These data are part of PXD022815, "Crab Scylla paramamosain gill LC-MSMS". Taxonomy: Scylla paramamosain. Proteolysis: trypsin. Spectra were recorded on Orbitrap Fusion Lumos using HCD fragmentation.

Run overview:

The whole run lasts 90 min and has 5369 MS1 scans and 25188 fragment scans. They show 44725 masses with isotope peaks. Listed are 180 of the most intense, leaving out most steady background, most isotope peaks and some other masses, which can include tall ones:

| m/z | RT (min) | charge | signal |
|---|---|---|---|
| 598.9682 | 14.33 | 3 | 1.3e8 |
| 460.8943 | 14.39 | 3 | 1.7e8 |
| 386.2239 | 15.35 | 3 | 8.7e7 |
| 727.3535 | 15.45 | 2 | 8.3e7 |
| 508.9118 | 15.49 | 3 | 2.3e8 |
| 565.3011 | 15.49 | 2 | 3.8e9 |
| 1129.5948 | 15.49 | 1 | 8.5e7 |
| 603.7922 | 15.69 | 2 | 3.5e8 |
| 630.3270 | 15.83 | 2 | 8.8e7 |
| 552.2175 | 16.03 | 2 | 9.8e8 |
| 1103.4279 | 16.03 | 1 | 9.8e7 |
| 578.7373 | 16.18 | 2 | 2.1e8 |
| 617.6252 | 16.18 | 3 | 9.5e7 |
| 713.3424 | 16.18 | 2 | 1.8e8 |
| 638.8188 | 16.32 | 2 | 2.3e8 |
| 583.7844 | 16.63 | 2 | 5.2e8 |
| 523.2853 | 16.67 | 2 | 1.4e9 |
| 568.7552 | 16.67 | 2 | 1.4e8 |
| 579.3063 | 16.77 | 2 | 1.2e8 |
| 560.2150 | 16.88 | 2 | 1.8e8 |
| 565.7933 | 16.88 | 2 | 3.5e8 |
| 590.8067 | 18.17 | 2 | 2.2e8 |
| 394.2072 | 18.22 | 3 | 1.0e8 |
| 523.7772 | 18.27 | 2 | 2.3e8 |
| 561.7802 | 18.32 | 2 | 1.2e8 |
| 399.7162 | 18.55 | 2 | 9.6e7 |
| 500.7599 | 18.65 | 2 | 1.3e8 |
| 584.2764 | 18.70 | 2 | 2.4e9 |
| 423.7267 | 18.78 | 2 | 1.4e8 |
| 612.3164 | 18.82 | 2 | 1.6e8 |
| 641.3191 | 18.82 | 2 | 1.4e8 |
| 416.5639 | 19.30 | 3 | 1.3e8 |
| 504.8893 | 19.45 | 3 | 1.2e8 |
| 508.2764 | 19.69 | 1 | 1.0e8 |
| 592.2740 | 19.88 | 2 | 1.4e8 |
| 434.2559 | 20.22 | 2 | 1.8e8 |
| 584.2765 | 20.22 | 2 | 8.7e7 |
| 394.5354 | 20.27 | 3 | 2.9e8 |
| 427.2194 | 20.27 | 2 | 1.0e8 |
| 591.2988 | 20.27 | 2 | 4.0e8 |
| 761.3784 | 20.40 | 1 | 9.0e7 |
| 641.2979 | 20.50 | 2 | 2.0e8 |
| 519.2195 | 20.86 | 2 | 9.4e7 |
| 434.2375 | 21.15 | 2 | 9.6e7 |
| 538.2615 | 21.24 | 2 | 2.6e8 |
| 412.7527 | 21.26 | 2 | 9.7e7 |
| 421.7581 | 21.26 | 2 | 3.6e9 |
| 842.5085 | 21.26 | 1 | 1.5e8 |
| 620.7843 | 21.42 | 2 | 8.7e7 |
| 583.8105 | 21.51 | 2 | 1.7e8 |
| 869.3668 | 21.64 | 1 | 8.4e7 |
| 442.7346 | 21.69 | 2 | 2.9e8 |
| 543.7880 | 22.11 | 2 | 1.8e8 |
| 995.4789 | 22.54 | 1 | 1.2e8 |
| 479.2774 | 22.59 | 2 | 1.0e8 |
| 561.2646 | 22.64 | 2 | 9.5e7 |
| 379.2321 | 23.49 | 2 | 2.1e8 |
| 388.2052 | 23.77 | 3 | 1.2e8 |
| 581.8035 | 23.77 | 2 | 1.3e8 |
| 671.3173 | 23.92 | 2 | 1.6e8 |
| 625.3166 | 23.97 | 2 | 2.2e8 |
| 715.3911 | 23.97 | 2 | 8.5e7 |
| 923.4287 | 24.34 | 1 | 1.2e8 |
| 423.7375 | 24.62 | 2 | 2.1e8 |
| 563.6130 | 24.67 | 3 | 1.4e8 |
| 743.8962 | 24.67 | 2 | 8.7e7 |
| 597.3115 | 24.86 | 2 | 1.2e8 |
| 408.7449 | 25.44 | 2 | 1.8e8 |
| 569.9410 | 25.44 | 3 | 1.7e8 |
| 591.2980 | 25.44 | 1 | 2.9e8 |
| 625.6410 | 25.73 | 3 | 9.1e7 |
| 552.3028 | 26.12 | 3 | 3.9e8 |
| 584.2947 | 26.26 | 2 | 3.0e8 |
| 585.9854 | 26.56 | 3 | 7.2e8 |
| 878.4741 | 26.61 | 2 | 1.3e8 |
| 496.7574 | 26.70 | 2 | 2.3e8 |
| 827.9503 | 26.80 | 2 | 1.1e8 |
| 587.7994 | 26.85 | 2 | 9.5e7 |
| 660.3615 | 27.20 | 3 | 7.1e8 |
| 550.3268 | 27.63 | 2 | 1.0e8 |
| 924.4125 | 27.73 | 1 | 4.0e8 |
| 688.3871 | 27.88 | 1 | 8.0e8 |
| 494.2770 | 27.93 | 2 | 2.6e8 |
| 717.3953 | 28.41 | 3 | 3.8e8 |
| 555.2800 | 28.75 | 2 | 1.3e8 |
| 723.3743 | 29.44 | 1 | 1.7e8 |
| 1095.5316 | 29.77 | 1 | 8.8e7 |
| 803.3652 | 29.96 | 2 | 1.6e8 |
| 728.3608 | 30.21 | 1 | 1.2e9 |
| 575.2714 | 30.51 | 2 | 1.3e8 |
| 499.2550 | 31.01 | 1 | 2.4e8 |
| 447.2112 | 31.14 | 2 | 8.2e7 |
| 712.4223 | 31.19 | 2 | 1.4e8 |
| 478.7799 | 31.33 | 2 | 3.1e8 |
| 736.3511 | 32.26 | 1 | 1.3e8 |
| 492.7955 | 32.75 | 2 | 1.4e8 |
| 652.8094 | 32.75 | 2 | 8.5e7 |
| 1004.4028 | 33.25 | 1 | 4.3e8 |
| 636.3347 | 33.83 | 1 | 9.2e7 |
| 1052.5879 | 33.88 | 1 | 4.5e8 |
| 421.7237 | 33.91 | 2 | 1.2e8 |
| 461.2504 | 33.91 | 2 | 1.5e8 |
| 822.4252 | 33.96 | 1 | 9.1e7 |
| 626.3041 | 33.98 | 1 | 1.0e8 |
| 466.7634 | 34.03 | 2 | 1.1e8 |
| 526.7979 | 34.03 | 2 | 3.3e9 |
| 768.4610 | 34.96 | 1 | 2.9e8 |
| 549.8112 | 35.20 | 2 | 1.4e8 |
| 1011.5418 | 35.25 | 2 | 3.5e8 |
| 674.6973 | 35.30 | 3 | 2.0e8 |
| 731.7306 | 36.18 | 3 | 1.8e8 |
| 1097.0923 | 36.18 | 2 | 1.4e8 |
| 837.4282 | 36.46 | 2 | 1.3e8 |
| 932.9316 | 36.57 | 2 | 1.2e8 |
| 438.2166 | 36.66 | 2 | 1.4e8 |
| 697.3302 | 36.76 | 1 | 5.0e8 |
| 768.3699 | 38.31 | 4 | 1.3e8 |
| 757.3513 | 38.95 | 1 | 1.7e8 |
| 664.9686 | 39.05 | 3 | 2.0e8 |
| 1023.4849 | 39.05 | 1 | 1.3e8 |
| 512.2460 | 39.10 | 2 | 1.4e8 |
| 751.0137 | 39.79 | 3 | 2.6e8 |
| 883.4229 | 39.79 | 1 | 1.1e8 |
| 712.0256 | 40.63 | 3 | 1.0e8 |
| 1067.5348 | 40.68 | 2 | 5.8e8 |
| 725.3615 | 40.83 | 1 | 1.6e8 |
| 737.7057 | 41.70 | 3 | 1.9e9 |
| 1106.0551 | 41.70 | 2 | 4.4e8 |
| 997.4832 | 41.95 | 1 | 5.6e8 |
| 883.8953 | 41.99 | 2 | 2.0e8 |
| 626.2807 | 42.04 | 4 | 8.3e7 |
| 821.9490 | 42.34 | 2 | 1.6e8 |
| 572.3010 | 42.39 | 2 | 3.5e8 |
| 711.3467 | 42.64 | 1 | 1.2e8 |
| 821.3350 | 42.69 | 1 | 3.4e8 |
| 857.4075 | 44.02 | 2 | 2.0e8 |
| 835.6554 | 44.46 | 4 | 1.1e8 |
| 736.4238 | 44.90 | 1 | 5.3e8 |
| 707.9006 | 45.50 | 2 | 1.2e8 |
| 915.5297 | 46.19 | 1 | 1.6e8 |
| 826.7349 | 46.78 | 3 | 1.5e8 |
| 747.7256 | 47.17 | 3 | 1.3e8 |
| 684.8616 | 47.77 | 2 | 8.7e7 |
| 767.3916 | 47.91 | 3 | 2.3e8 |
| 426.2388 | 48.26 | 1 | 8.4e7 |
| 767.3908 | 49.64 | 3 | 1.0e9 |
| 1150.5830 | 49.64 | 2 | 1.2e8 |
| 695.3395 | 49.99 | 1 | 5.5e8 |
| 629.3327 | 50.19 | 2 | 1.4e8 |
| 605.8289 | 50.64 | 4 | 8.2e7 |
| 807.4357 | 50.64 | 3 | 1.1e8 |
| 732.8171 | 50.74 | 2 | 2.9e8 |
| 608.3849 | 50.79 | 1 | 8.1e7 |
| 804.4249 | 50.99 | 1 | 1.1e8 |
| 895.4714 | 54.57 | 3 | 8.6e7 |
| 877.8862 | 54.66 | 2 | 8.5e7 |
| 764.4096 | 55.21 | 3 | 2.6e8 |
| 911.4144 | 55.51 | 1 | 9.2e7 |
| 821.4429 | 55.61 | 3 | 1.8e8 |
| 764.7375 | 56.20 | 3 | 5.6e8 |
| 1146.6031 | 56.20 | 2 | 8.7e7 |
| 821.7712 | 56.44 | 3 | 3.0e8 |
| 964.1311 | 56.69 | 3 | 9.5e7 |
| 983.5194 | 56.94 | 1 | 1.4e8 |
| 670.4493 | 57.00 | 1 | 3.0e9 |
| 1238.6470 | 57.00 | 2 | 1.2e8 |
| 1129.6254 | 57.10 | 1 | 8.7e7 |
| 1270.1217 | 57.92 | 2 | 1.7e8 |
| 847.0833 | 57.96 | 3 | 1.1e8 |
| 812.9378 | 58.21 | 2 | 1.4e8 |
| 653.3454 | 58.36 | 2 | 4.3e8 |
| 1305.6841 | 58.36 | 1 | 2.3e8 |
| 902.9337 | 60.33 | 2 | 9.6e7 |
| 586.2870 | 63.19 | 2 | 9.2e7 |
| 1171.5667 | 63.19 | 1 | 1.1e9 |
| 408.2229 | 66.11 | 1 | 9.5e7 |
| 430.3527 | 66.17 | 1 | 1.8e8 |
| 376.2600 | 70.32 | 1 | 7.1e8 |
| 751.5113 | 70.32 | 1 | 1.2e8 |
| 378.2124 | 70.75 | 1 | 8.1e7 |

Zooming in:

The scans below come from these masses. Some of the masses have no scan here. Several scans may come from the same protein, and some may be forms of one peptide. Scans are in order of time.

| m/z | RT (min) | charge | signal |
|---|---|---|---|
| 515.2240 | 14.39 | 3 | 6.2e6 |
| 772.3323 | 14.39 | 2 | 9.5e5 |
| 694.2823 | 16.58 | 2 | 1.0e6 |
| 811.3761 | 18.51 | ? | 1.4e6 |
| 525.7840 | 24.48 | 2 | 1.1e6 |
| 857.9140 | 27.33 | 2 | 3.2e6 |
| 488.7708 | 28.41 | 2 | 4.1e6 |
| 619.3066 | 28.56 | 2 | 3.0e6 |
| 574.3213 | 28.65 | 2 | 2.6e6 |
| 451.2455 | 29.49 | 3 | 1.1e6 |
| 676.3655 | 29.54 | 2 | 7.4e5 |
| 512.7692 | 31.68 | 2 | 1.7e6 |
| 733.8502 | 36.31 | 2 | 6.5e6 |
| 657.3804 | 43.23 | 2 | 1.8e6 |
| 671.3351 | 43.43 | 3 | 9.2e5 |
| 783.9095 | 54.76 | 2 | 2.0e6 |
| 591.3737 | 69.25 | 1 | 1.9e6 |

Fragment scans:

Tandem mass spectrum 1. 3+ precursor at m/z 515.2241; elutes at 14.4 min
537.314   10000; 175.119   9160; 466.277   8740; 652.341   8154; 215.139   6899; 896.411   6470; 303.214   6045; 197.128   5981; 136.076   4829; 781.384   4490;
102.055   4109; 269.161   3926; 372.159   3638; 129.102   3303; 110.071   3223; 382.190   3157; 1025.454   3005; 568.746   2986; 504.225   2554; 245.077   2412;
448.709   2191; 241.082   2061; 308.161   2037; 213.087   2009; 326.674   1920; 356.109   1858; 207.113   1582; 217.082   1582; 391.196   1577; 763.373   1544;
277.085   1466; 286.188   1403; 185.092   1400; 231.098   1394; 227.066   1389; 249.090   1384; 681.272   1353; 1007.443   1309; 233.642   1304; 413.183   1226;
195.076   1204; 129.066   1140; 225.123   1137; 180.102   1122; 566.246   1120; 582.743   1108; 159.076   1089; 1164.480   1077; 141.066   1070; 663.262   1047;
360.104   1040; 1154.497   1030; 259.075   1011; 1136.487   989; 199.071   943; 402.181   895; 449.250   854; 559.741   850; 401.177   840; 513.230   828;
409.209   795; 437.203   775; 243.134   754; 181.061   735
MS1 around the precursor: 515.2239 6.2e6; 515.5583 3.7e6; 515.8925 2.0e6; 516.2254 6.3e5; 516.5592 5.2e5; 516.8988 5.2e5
Identified fragments:
175.119 → y(1) +R
303.214 → y(2) +K
466.277 → y(3) +Y
233.642 → y(3) 2+
537.314 → y(4) +A
269.161 → y(4) 2+
652.341 → y(5) +D
326.674 → y(5) 2+
781.384 → y(6) +E
391.196 → y(6) 2+
896.411 → y(7) +D
448.709 → y(7) 2+
1025.454 → y(8) +E
513.230 → y(8) 2+
1154.497 → y(9) +E
243.134 → b(2) +EL
286.188 → y(2)-NH3
449.250 → y(3)-NH3
763.373 → y(6)-H2O
382.190 → y(6)-H2O 2+
1007.443 → y(8)-H2O
504.225 → y(8)-H2O 2+
1136.487 → y(9)-H2O
568.746 → y(9)-H2O 2+
225.123 → b(2)-H2O
372.159 → b(3)-H2O
102.055 → a(1)
215.139 → a(2)
217.082 → ED-CO internal
227.066 → ED-H2O internal
245.077 → ED internal
249.090 → M[Oxidation]E-CO internal
259.075 → M[Oxidation]E-H2O internal
277.085 → M[Oxidation]E internal
360.104 → DED internal
136.076 → imm. Y
Possible identities:
  ELM[Oxidation]EEDEDAYKR (0.99)

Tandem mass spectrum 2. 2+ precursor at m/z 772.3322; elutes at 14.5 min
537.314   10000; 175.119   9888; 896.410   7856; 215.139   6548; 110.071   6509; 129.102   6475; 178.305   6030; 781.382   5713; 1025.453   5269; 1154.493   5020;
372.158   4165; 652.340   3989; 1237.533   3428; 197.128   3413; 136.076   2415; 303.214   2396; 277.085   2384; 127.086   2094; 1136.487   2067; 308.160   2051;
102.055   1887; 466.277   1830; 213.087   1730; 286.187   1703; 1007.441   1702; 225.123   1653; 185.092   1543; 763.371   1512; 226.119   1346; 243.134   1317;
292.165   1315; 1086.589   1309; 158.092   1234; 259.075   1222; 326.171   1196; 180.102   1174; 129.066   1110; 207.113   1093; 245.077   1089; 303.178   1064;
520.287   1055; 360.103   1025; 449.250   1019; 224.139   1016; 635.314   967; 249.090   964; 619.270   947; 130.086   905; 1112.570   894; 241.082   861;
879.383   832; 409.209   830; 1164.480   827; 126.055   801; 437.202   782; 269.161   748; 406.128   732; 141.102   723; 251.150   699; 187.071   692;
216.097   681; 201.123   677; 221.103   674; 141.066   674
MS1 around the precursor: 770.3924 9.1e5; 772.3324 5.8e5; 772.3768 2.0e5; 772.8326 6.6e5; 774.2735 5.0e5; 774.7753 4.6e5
Same neutral mass as scan 1, at another charge and at about the same time. The peaks in common include scan 1's y(2), y(3), y(4), y(5), y(6), y(7), y(8) and y(9).
Identified fragments:
175.119 → y(1) +R
303.214 → y(2) +K
466.277 → y(3) +Y
537.314 → y(4) +A
652.340 → y(5) +D
781.382 → y(6) +E
896.410 → y(7) +D
1025.453 → y(8) +E
1154.493 → y(9) +E
243.134 → b(2) +EL
158.092 → y(1)-NH3
286.187 → y(2)-NH3
449.250 → y(3)-NH3
520.287 → y(4)-NH3
635.314 → y(5)-NH3
763.371 → y(6)-H2O
879.383 → y(7)-NH3
1007.441 → y(8)-H2O
1136.487 → y(9)-H2O
1237.533 → y(10)-CH4SO
225.123 → b(2)-H2O
326.171 → b(3)-CH4SO
372.158 → b(3)-H2O
102.055 → a(1)
215.139 → a(2)
187.071 → DA internal
245.077 → ED internal
249.090 → M[Oxidation]E-CO internal
259.075 → M[Oxidation]E-H2O internal
277.085 → M[Oxidation]E internal
292.165 → YK internal
360.103 → DED internal
406.128 → M[Oxidation]EE internal
136.076 → imm. Y
Possible identities:
  ELM[Oxidation]EEDEDAYKR (0.99)

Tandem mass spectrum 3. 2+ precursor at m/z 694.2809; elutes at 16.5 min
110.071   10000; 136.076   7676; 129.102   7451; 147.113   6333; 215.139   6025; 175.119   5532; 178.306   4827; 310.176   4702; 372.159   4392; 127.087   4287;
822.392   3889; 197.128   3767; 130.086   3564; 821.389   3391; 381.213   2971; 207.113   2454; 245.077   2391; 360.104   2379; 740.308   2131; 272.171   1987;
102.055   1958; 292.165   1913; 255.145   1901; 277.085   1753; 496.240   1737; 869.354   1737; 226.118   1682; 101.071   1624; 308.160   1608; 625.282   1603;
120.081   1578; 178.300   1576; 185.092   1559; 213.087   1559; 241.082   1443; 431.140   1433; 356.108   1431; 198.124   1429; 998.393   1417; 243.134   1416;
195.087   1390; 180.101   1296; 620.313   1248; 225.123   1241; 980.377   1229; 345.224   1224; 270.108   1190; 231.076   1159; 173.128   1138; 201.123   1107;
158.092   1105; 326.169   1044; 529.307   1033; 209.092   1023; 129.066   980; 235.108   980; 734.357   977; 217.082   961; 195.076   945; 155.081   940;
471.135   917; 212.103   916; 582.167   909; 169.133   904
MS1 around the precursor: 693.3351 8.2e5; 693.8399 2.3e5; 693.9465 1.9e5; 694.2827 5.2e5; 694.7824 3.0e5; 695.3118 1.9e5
Relative to scan 2, the neutral mass is about 156.10 Da lighter. The peaks in common include scan 2's b(2). Moved by the same mass: that scan's y(2) to 147.113 (y(1) here), y(3) to 310.176 (y(2) here), y(4) to 381.213 (y(3) here), y(5) to 496.240 (y(4) here), y(6) to 625.282 (y(5) here).
Identified fragments:
147.113 → y(1) +K
310.176 → y(2) +Y
381.213 → y(3) +A
496.240 → y(4) +D
625.282 → y(5) +E
740.308 → y(6) +D
869.354 → y(7) +E
998.393 → y(8) +E
243.134 → b(2) +EL
129.102 → y(1)-H2O
130.086 → y(1)-NH3
292.165 → y(2)-H2O
980.377 → y(8)-H2O
225.123 → b(2)-H2O
326.169 → b(3)-CH4SO
372.159 → b(3)-H2O
102.055 → a(1)
215.139 → a(2)
360.104 → DED internal
431.140 → DEDA internal
136.076 → imm. Y
Possible identities:
  ELM[Oxidation]EEDEDAYK (0.99)

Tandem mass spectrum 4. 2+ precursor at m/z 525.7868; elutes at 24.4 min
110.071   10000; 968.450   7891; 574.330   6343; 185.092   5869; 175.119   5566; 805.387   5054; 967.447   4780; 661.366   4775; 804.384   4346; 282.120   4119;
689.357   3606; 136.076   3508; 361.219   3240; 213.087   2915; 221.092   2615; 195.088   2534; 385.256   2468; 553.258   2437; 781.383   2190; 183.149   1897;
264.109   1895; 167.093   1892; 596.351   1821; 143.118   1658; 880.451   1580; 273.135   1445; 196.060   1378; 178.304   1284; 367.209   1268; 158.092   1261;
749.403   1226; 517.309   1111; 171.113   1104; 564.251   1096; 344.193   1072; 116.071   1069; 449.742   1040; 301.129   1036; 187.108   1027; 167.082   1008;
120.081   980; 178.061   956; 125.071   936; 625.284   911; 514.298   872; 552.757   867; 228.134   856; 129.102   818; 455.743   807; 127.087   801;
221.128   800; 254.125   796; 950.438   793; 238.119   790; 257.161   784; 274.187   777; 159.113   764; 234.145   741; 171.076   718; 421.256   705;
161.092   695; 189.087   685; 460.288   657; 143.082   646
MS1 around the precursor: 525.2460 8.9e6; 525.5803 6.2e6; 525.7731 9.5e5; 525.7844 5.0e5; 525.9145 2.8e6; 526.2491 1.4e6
Identified fragments:
234.145 → y(2) +SK
749.403 → y(7)
189.087 → b(2) +ST
129.102 → y(1)-H2O
171.076 → b(2)-H2O
161.092 → a(2)
Possible identities:
  STLTDSLVSK (0.35)
  other (0.65)

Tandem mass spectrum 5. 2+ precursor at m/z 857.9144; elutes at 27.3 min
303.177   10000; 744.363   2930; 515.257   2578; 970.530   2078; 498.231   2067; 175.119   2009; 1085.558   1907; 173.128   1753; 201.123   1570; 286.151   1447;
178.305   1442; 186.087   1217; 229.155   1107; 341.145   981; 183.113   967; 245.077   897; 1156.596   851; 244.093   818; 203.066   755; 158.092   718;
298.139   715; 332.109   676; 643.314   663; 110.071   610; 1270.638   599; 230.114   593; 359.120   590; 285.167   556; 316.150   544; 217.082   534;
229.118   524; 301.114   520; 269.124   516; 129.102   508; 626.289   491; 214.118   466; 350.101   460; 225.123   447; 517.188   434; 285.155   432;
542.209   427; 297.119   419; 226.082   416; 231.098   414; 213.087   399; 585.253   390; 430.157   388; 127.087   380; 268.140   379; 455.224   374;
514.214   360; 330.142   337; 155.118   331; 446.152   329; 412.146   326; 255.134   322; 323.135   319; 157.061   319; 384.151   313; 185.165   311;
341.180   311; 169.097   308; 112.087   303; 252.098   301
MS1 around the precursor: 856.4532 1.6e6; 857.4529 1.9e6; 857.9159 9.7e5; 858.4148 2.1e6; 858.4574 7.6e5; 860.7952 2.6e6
Identified fragments:
175.119 → y(1) +R
303.177 → y(2) +Q
515.257 → y(4) +PD
643.314 → y(5) +Q
744.363 → y(6) +T
970.530 → y(8) +LI
1085.558 → y(9) +D
1156.596 → y(10) +A
1270.638 → y(11) +N
201.123 → b(2) +LS
316.150 → b(3) +D
158.092 → y(1)-NH3
285.167 → y(2)-H2O
286.151 → y(2)-NH3
498.231 → y(4)-NH3
626.289 → y(5)-NH3
183.113 → b(2)-H2O
298.139 → b(3)-H2O
542.209 → b(5)-NH3
173.128 → a(2)
186.087 → NA internal
203.066 → SD internal
213.087 → PD internal
217.082 → DE-CO internal
226.082 → EN-H2O internal
229.118 → DL internal
230.114 → TQ internal
244.093 → EN internal
245.077 → DE internal
301.114 → NAD internal
332.109 → SDE internal
341.145 → QPD internal
359.120 → DEN internal
430.157 → DENA internal
446.152 → SDEN internal
112.087 → imm. R-NH3
Possible identities:
  LSDENADLITQPDQR (0.99)

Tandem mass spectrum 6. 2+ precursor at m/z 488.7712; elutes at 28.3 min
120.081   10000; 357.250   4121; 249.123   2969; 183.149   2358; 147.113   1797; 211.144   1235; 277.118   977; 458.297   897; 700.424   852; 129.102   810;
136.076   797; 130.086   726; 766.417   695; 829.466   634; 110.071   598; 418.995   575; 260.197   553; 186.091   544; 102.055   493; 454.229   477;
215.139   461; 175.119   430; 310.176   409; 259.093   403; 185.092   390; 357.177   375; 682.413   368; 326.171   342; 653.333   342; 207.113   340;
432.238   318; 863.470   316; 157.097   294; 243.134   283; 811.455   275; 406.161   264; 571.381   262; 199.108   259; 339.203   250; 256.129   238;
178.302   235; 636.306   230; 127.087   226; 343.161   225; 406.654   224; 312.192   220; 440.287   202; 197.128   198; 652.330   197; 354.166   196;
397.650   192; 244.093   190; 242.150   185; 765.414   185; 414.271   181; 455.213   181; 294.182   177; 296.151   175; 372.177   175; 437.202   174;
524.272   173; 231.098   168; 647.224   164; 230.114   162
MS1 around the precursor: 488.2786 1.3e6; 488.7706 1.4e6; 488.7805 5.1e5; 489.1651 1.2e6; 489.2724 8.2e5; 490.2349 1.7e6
Identified fragments:
147.113 → y(1) +K
260.197 → y(2) +I
357.250 → y(3) +P
458.297 → y(4) +T
571.381 → y(5) +L
700.424 → y(6) +E
829.466 → y(7) +E
277.118 → b(2) +FE
406.161 → b(3) +E
129.102 → y(1)-H2O
130.086 → y(1)-NH3
440.287 → y(4)-H2O
682.413 → y(6)-H2O
811.455 → y(7)-H2O
249.123 → a(2)
183.149 → PI-CO internal
197.128 → LT-H2O internal
199.108 → TP internal
211.144 → PI internal
215.139 → LT internal
231.098 → EE-CO internal
243.134 → EL internal
259.093 → EE internal
294.182 → LTP-H2O internal
312.192 → LTP internal
354.166 → EEL-H2O internal
372.177 → EEL internal
102.055 → imm. E
120.081 → imm. F
Possible identities:
  FEELTPIK (0.99)

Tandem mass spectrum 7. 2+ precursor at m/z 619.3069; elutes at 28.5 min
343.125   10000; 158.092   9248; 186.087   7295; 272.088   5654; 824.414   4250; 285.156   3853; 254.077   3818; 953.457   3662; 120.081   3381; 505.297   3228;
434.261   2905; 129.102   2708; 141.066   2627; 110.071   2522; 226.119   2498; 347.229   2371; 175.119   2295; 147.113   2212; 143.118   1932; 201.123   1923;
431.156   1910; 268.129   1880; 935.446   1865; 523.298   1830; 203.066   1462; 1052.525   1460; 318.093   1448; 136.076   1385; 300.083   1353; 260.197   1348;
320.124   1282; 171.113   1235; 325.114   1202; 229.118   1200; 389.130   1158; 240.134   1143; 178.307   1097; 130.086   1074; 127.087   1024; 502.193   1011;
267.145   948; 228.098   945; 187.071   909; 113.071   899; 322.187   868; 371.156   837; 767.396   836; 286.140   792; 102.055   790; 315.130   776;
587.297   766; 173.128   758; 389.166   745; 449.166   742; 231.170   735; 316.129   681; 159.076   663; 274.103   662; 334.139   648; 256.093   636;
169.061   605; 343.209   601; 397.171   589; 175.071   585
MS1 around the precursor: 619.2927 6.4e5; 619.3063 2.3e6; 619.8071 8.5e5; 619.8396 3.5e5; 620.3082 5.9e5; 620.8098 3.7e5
Identified fragments:
147.113 → y(1) +K
260.197 → y(2) +L
347.229 → y(3) +S
434.261 → y(4) +S
505.297 → y(5) +A
767.396 → y(7) +FD
824.414 → y(8) +G
953.457 → y(9) +E
1052.525 → y(10) +V
186.087 → b(2) +NA
285.156 → b(3) +V
129.102 → y(1)-H2O
130.086 → y(1)-NH3
935.446 → y(9)-H2O
169.061 → b(2)-NH3
267.145 → b(3)-H2O
268.129 → b(3)-NH3
397.171 → b(4)-NH3
158.092 → a(2)
141.066 → AS-H2O internal
143.118 → AV-CO internal
159.076 → AS internal
171.113 → AV internal
173.128 → SL-CO internal
175.071 → SS internal
187.071 → EG internal
201.123 → SL internal
229.118 → VE internal
256.093 → DAS-H2O internal
274.103 → DAS internal
286.140 → VEG internal
316.129 → EGF-H2O internal
320.124 → GFD internal
334.139 → EGF internal
449.166 → EGFD internal
102.055 → imm. E
120.081 → imm. F
Possible identities:
  NAVEGFDASSLK (0.99)

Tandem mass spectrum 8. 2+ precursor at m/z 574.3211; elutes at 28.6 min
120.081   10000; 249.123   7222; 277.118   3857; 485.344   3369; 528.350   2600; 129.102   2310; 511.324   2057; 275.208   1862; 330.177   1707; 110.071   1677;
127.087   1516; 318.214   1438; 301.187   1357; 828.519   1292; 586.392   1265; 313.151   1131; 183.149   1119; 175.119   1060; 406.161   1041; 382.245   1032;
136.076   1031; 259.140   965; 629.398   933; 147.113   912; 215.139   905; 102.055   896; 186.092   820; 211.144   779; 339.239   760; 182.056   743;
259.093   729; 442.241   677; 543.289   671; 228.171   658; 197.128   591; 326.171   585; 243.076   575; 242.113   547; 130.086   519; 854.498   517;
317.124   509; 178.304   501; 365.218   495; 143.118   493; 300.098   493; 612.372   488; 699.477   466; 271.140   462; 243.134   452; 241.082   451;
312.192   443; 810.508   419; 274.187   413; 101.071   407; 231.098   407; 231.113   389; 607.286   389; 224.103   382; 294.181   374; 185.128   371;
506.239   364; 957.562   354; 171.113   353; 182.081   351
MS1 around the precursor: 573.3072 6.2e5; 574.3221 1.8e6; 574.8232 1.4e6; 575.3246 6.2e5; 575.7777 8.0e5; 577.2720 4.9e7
Identified fragments:
147.113 → y(1) +K
275.208 → y(2) +K
485.344 → y(4) +PI
586.392 → y(5) +T
699.477 → y(6) +L
828.519 → y(7) +E
957.562 → y(8) +E
129.102 → y(1)-H2O
130.086 → y(1)-NH3
810.508 → y(7)-H2O
294.181 → LTP-H2O internal
312.192 → LTP internal
339.239 → PIK internal
102.055 → imm. E
120.081 → imm. F
Possible identities:
  [Carbamyl]-FEELTPIKK (0.50)
  FEELTPIK[Carbamyl]K (0.35)
  other (0.15)
The doubt is over which residue is modified.

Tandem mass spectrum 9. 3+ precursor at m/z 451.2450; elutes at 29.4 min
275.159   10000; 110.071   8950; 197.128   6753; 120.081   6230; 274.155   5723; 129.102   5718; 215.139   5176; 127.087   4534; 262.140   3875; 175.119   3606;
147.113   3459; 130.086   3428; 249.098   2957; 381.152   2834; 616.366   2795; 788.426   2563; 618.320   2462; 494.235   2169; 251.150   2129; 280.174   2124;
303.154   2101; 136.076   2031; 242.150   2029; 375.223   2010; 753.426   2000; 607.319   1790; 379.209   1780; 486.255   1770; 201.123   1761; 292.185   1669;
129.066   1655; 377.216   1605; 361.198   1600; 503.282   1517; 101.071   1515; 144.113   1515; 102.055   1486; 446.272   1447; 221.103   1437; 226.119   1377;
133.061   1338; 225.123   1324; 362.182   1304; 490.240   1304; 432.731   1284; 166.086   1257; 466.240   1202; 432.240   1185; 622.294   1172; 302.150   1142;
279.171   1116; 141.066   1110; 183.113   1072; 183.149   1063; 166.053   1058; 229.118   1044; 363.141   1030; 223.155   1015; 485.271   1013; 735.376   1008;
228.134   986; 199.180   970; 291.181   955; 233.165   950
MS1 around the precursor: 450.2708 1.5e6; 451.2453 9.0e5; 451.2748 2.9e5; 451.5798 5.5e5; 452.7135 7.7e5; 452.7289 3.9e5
Identified fragments:
147.113 → y(1) +K
262.140 → y(2) +D
375.223 → y(3) +L
503.282 → y(4) +Q
616.366 → y(5) +L
753.426 → y(6) +H
377.216 → y(6) 2+
129.102 → y(1)-H2O
130.086 → y(1)-NH3
485.271 → y(4)-H2O
486.255 → y(4)-NH3
432.240 → y(7)-H2O 2+
432.731 → y(7)-NH3 2+
225.123 → b(2)-H2O
102.055 → a(1)
215.139 → a(2)
379.209 → QHL internal
381.152 → DQH internal
494.235 → LDQH internal
101.071 → imm. Q
110.071 → imm. H
Possible identities:
  ELLDQHLQLDK (0.99)

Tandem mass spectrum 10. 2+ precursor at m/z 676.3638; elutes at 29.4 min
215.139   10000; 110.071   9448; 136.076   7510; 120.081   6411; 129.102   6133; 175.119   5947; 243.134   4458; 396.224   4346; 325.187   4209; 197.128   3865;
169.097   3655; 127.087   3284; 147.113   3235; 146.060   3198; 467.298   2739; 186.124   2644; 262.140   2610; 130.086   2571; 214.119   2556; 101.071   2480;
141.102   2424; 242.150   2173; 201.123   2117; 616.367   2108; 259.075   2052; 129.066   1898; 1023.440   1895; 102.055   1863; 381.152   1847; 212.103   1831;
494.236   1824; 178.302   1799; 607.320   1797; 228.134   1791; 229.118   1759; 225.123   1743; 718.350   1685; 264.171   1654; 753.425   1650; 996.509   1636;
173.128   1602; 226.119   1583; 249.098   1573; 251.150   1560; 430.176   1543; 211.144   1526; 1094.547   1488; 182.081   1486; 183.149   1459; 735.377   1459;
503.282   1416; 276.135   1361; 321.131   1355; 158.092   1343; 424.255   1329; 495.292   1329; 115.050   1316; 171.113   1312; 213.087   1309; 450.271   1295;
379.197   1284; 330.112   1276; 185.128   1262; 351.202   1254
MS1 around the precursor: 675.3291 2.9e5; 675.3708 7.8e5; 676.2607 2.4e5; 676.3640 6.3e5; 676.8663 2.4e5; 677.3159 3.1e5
Same neutral mass as scan 9, in a different charge state and at about the same time. Shared peaks include scan 9's y(1), y(2), y(4), y(5) and y(6).
Identified fragments:
147.113 → y(1) +K
262.140 → y(2) +D
503.282 → y(4) +QL
616.367 → y(5) +L
753.425 → y(6) +H
996.509 → y(8) +DQ
243.134 → b(2) +EL
129.102 → y(1)-H2O
130.086 → y(1)-NH3
225.123 → b(2)-H2O
718.350 → b(6)-H2O
102.055 → a(1)
215.139 → a(2)
381.152 → DQH internal
494.236 → LDQH internal
101.071 → imm. Q
110.071 → imm. H
Possible identities:
  ELLDQHLQLDK (0.99)

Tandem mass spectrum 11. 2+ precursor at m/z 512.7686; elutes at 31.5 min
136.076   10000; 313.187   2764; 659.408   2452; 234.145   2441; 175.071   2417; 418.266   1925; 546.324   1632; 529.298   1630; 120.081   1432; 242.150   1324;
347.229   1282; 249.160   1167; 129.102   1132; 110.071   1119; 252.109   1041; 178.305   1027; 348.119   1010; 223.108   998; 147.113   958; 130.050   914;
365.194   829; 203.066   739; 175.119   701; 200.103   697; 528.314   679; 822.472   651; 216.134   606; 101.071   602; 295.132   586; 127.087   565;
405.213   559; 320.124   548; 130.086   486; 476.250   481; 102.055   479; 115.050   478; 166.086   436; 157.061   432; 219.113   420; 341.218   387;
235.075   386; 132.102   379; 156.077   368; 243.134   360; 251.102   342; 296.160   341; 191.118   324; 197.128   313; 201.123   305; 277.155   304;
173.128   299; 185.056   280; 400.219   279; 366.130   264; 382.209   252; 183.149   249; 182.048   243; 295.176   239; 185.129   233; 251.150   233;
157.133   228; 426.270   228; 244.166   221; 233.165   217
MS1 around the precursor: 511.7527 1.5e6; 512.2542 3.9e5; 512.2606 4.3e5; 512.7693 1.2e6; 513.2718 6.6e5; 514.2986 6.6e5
Identified fragments:
147.113 → y(1) +K
234.145 → y(2) +S
347.229 → y(3) +L
418.266 → y(4) +A
546.324 → y(5) +Q
659.408 → y(6) +L
822.472 → y(7) +Y
203.066 → b(2) +DS
366.130 → b(3) +Y
129.102 → y(1)-H2O
130.086 → y(1)-NH3
216.134 → y(2)-H2O
201.123 → y(4)-NH3 2+
528.314 → y(5)-H2O
529.298 → y(5)-NH3
185.056 → b(2)-H2O
348.119 → b(3)-H2O
175.071 → a(2)
157.133 → AL-CO internal
185.129 → AL internal
200.103 → QA internal
223.108 → SY-CO internal
242.150 → LQ internal
249.160 → YL-CO internal
251.102 → SY internal
277.155 → YL internal
313.187 → LQA internal
400.219 → QALS internal
405.213 → YLQ internal
426.270 → LQAL internal
476.250 → YLQA internal
101.071 → imm. Q
136.076 → imm. Y
Possible identities:
  DSYLQALSK (0.99)

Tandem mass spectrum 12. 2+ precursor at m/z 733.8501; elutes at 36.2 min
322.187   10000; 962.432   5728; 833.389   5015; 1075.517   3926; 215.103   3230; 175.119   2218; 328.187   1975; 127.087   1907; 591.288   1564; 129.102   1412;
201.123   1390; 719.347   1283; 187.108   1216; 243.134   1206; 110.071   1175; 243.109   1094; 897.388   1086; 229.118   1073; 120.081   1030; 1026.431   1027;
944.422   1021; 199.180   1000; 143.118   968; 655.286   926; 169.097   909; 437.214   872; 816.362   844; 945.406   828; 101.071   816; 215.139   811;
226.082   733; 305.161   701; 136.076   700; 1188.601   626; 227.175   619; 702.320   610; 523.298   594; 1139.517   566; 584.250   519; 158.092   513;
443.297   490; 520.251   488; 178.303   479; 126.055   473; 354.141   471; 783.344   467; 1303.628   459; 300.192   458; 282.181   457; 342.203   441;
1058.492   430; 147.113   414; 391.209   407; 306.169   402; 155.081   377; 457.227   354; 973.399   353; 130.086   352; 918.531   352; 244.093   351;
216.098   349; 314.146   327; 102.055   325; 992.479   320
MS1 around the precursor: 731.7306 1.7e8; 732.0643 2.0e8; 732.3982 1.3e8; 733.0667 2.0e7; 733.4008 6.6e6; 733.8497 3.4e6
Identified fragments:
175.119 → y(1) +R
322.187 → y(2) +F
437.214 → y(3) +D
584.250 → y(4) +M[Oxidation]
655.286 → y(5) +A
783.344 → y(6) +Q
897.388 → y(7) +N
1026.431 → y(8) +E
1139.517 → y(9) +L
215.103 → b(2) +VD
328.187 → b(3) +I
158.092 → y(1)-NH3
305.161 → y(2)-NH3
520.251 → y(4)-CH4SO
591.288 → y(5)-CH4SO
719.347 → y(6)-CH4SO
833.389 → y(7)-CH4SO
962.432 → y(8)-CH4SO
1075.517 → y(9)-CH4SO
1188.601 → y(10)-CH4SO
1303.628 → y(11)-CH4SO
187.108 → a(2)
300.192 → a(3)
314.146 → NQA internal
342.203 → DIL internal
101.071 → imm. Q
102.055 → imm. E
120.081 → imm. F
Possible identities:
  VDILENQAM[Oxidation]DFR (0.99)

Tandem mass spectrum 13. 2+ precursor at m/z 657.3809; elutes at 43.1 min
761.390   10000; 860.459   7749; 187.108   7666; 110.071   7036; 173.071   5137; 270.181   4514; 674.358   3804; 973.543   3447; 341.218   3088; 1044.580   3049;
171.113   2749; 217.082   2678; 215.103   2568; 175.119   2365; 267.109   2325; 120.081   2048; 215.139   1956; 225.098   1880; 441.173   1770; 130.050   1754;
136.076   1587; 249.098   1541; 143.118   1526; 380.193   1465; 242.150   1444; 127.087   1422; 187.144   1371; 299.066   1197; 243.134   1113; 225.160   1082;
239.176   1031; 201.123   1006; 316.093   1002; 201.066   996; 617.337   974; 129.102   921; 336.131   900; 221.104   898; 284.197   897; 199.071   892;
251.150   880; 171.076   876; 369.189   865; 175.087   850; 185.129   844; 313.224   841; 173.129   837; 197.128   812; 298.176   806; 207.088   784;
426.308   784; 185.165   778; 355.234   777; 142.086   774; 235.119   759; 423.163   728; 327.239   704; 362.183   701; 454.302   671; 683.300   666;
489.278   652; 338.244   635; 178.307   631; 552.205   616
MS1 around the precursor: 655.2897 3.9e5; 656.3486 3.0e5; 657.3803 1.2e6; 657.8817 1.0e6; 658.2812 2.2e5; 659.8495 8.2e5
Identified fragments:
175.119 → y(1) +R
489.278 → y(5)
617.337 → y(7) +GA
674.358 → y(8) +G
761.390 → y(9) +S
860.459 → y(10) +V
973.543 → y(11) +L
1044.580 → y(12) +A
171.113 → b(2) +GL
270.181 → b(3) +V
341.218 → b(4) +A
454.302 → b(5) +L
143.118 → a(2)
313.224 → a(4)
426.308 → a(5)
284.197 → LVA internal
Possible identities:
  GLVALVSGGASGLGR (0.99)

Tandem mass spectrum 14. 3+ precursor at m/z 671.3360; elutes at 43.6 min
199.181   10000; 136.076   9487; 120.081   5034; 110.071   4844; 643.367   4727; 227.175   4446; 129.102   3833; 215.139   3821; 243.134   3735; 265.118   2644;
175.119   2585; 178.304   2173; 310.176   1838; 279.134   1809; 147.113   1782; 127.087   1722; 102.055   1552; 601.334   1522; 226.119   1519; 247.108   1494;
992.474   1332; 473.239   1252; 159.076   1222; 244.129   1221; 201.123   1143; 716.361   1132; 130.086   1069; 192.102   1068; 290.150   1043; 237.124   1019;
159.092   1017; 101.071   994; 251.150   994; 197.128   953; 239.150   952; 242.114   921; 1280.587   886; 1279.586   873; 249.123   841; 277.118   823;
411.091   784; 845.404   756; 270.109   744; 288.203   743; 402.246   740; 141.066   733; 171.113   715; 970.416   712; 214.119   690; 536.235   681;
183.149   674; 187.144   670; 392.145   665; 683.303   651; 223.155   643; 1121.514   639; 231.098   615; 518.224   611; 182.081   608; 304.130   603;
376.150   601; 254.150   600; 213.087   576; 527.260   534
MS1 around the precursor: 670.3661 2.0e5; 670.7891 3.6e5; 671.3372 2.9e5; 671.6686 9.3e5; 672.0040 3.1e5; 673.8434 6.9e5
Identified fragments:
147.113 → y(1) +K
310.176 → y(2) +Y
473.239 → y(3) +Y
237.124 → y(3) 2+
601.334 → y(4) +K
716.361 → y(5) +D
845.404 → y(6) +E
992.474 → y(7) +F
1121.514 → y(8) +E
1279.586 → y(10) +GT
227.175 → b(2) +LL
129.102 → y(1)-H2O
130.086 → y(1)-NH3
199.181 → a(2)
392.145 → FED internal
536.235 → EDKY internal
102.055 → imm. E
120.081 → imm. F
136.076 → imm. Y
1280.587 → y(10) M+1
Possible identities:
  LLLEYTGTEFEDKYYK (0.99)

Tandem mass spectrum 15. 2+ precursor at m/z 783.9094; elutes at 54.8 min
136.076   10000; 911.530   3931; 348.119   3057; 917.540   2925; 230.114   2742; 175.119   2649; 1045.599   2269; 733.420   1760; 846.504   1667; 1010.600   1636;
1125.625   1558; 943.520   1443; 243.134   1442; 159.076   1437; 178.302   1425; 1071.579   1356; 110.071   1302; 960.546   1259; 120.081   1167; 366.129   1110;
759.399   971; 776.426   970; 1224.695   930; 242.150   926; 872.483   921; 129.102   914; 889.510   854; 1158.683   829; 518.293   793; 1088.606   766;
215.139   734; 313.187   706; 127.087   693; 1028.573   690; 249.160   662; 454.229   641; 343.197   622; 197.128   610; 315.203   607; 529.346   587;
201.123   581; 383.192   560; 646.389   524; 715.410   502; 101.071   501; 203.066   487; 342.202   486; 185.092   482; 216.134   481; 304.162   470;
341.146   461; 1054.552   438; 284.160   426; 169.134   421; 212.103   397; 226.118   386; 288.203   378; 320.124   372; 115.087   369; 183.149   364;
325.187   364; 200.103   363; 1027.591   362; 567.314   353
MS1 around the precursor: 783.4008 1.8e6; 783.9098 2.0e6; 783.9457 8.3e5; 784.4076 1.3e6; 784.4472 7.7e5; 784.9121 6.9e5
Identified fragments: no ion series assigned
Possible identities: no peptide assigned

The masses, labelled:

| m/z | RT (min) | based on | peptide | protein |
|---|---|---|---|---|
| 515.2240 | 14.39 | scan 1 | ELM[Oxidation]EEDEDAYKR | Large ribosomal subunit protein uL18 (A0AAW0UGN9) |
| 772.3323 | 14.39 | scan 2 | ELM[Oxidation]EEDEDAYKR | Large ribosomal subunit protein uL18 (A0AAW0UGN9) |
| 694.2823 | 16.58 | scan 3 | ELM[Oxidation]EEDEDAYK | Large ribosomal subunit protein uL18 (A0AAW0UGN9) |
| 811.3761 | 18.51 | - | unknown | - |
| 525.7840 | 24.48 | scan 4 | STLTDSLVSK (only a guess) | Tr-type G domain-containing protein (A0AAW0T569), if the peptide is right |
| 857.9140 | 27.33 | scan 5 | LSDENADLITQPDQR | Tr-type G domain-containing protein (A0AAW0T569) |
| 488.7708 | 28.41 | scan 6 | FEELTPIK | Glutathione S-transferase (A0AAW0T3Z3) |
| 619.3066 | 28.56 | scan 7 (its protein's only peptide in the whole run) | NAVEGFDASSLK | Thymosin beta (D2DSQ2) (rests on one peptide) |
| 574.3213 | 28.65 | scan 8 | [Carbamyl]-FEELTPIKK (site uncertain) | Glutathione S-transferase (A0AAW0T3Z3) |
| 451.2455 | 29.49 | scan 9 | ELLDQHLQLDK | Glutathione S-transferase (A0AAW0T3Z3) |
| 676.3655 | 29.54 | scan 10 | ELLDQHLQLDK | Glutathione S-transferase (A0AAW0T3Z3) |
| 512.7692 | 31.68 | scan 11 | DSYLQALSK | Glutathione S-transferase (A0AAW0T3Z3) |
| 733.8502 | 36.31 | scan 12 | VDILENQAM[Oxidation]DFR | Glutathione S-transferase (A0AAW0T3Z3) |
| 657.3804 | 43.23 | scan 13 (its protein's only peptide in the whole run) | GLVALVSGGASGLGR | Uncharacterized protein (A0AAW0SWF3) (rests on one peptide) |
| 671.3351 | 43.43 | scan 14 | LLLEYTGTEFEDKYYK | Glutathione S-transferase (A0AAW0T3Z3) |
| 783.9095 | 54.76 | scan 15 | unknown | - |
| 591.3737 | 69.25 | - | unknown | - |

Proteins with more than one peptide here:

- Scans 1, 2 and 3: 2 peptides of Large ribosomal subunit protein uL18 (O3P69_003432, A0AAW0UGN9). These scans cover residues 210-221 of its 305 residues.
- Scans 6, 8, 9, 10, 11, 12 and 14: 6 peptides of Glutathione S-transferase (O3P69_015241, A0AAW0T3Z3). These scans cover residues 19-34, 97-108, 124-132, 161-171 and 187-195 of its 217 residues.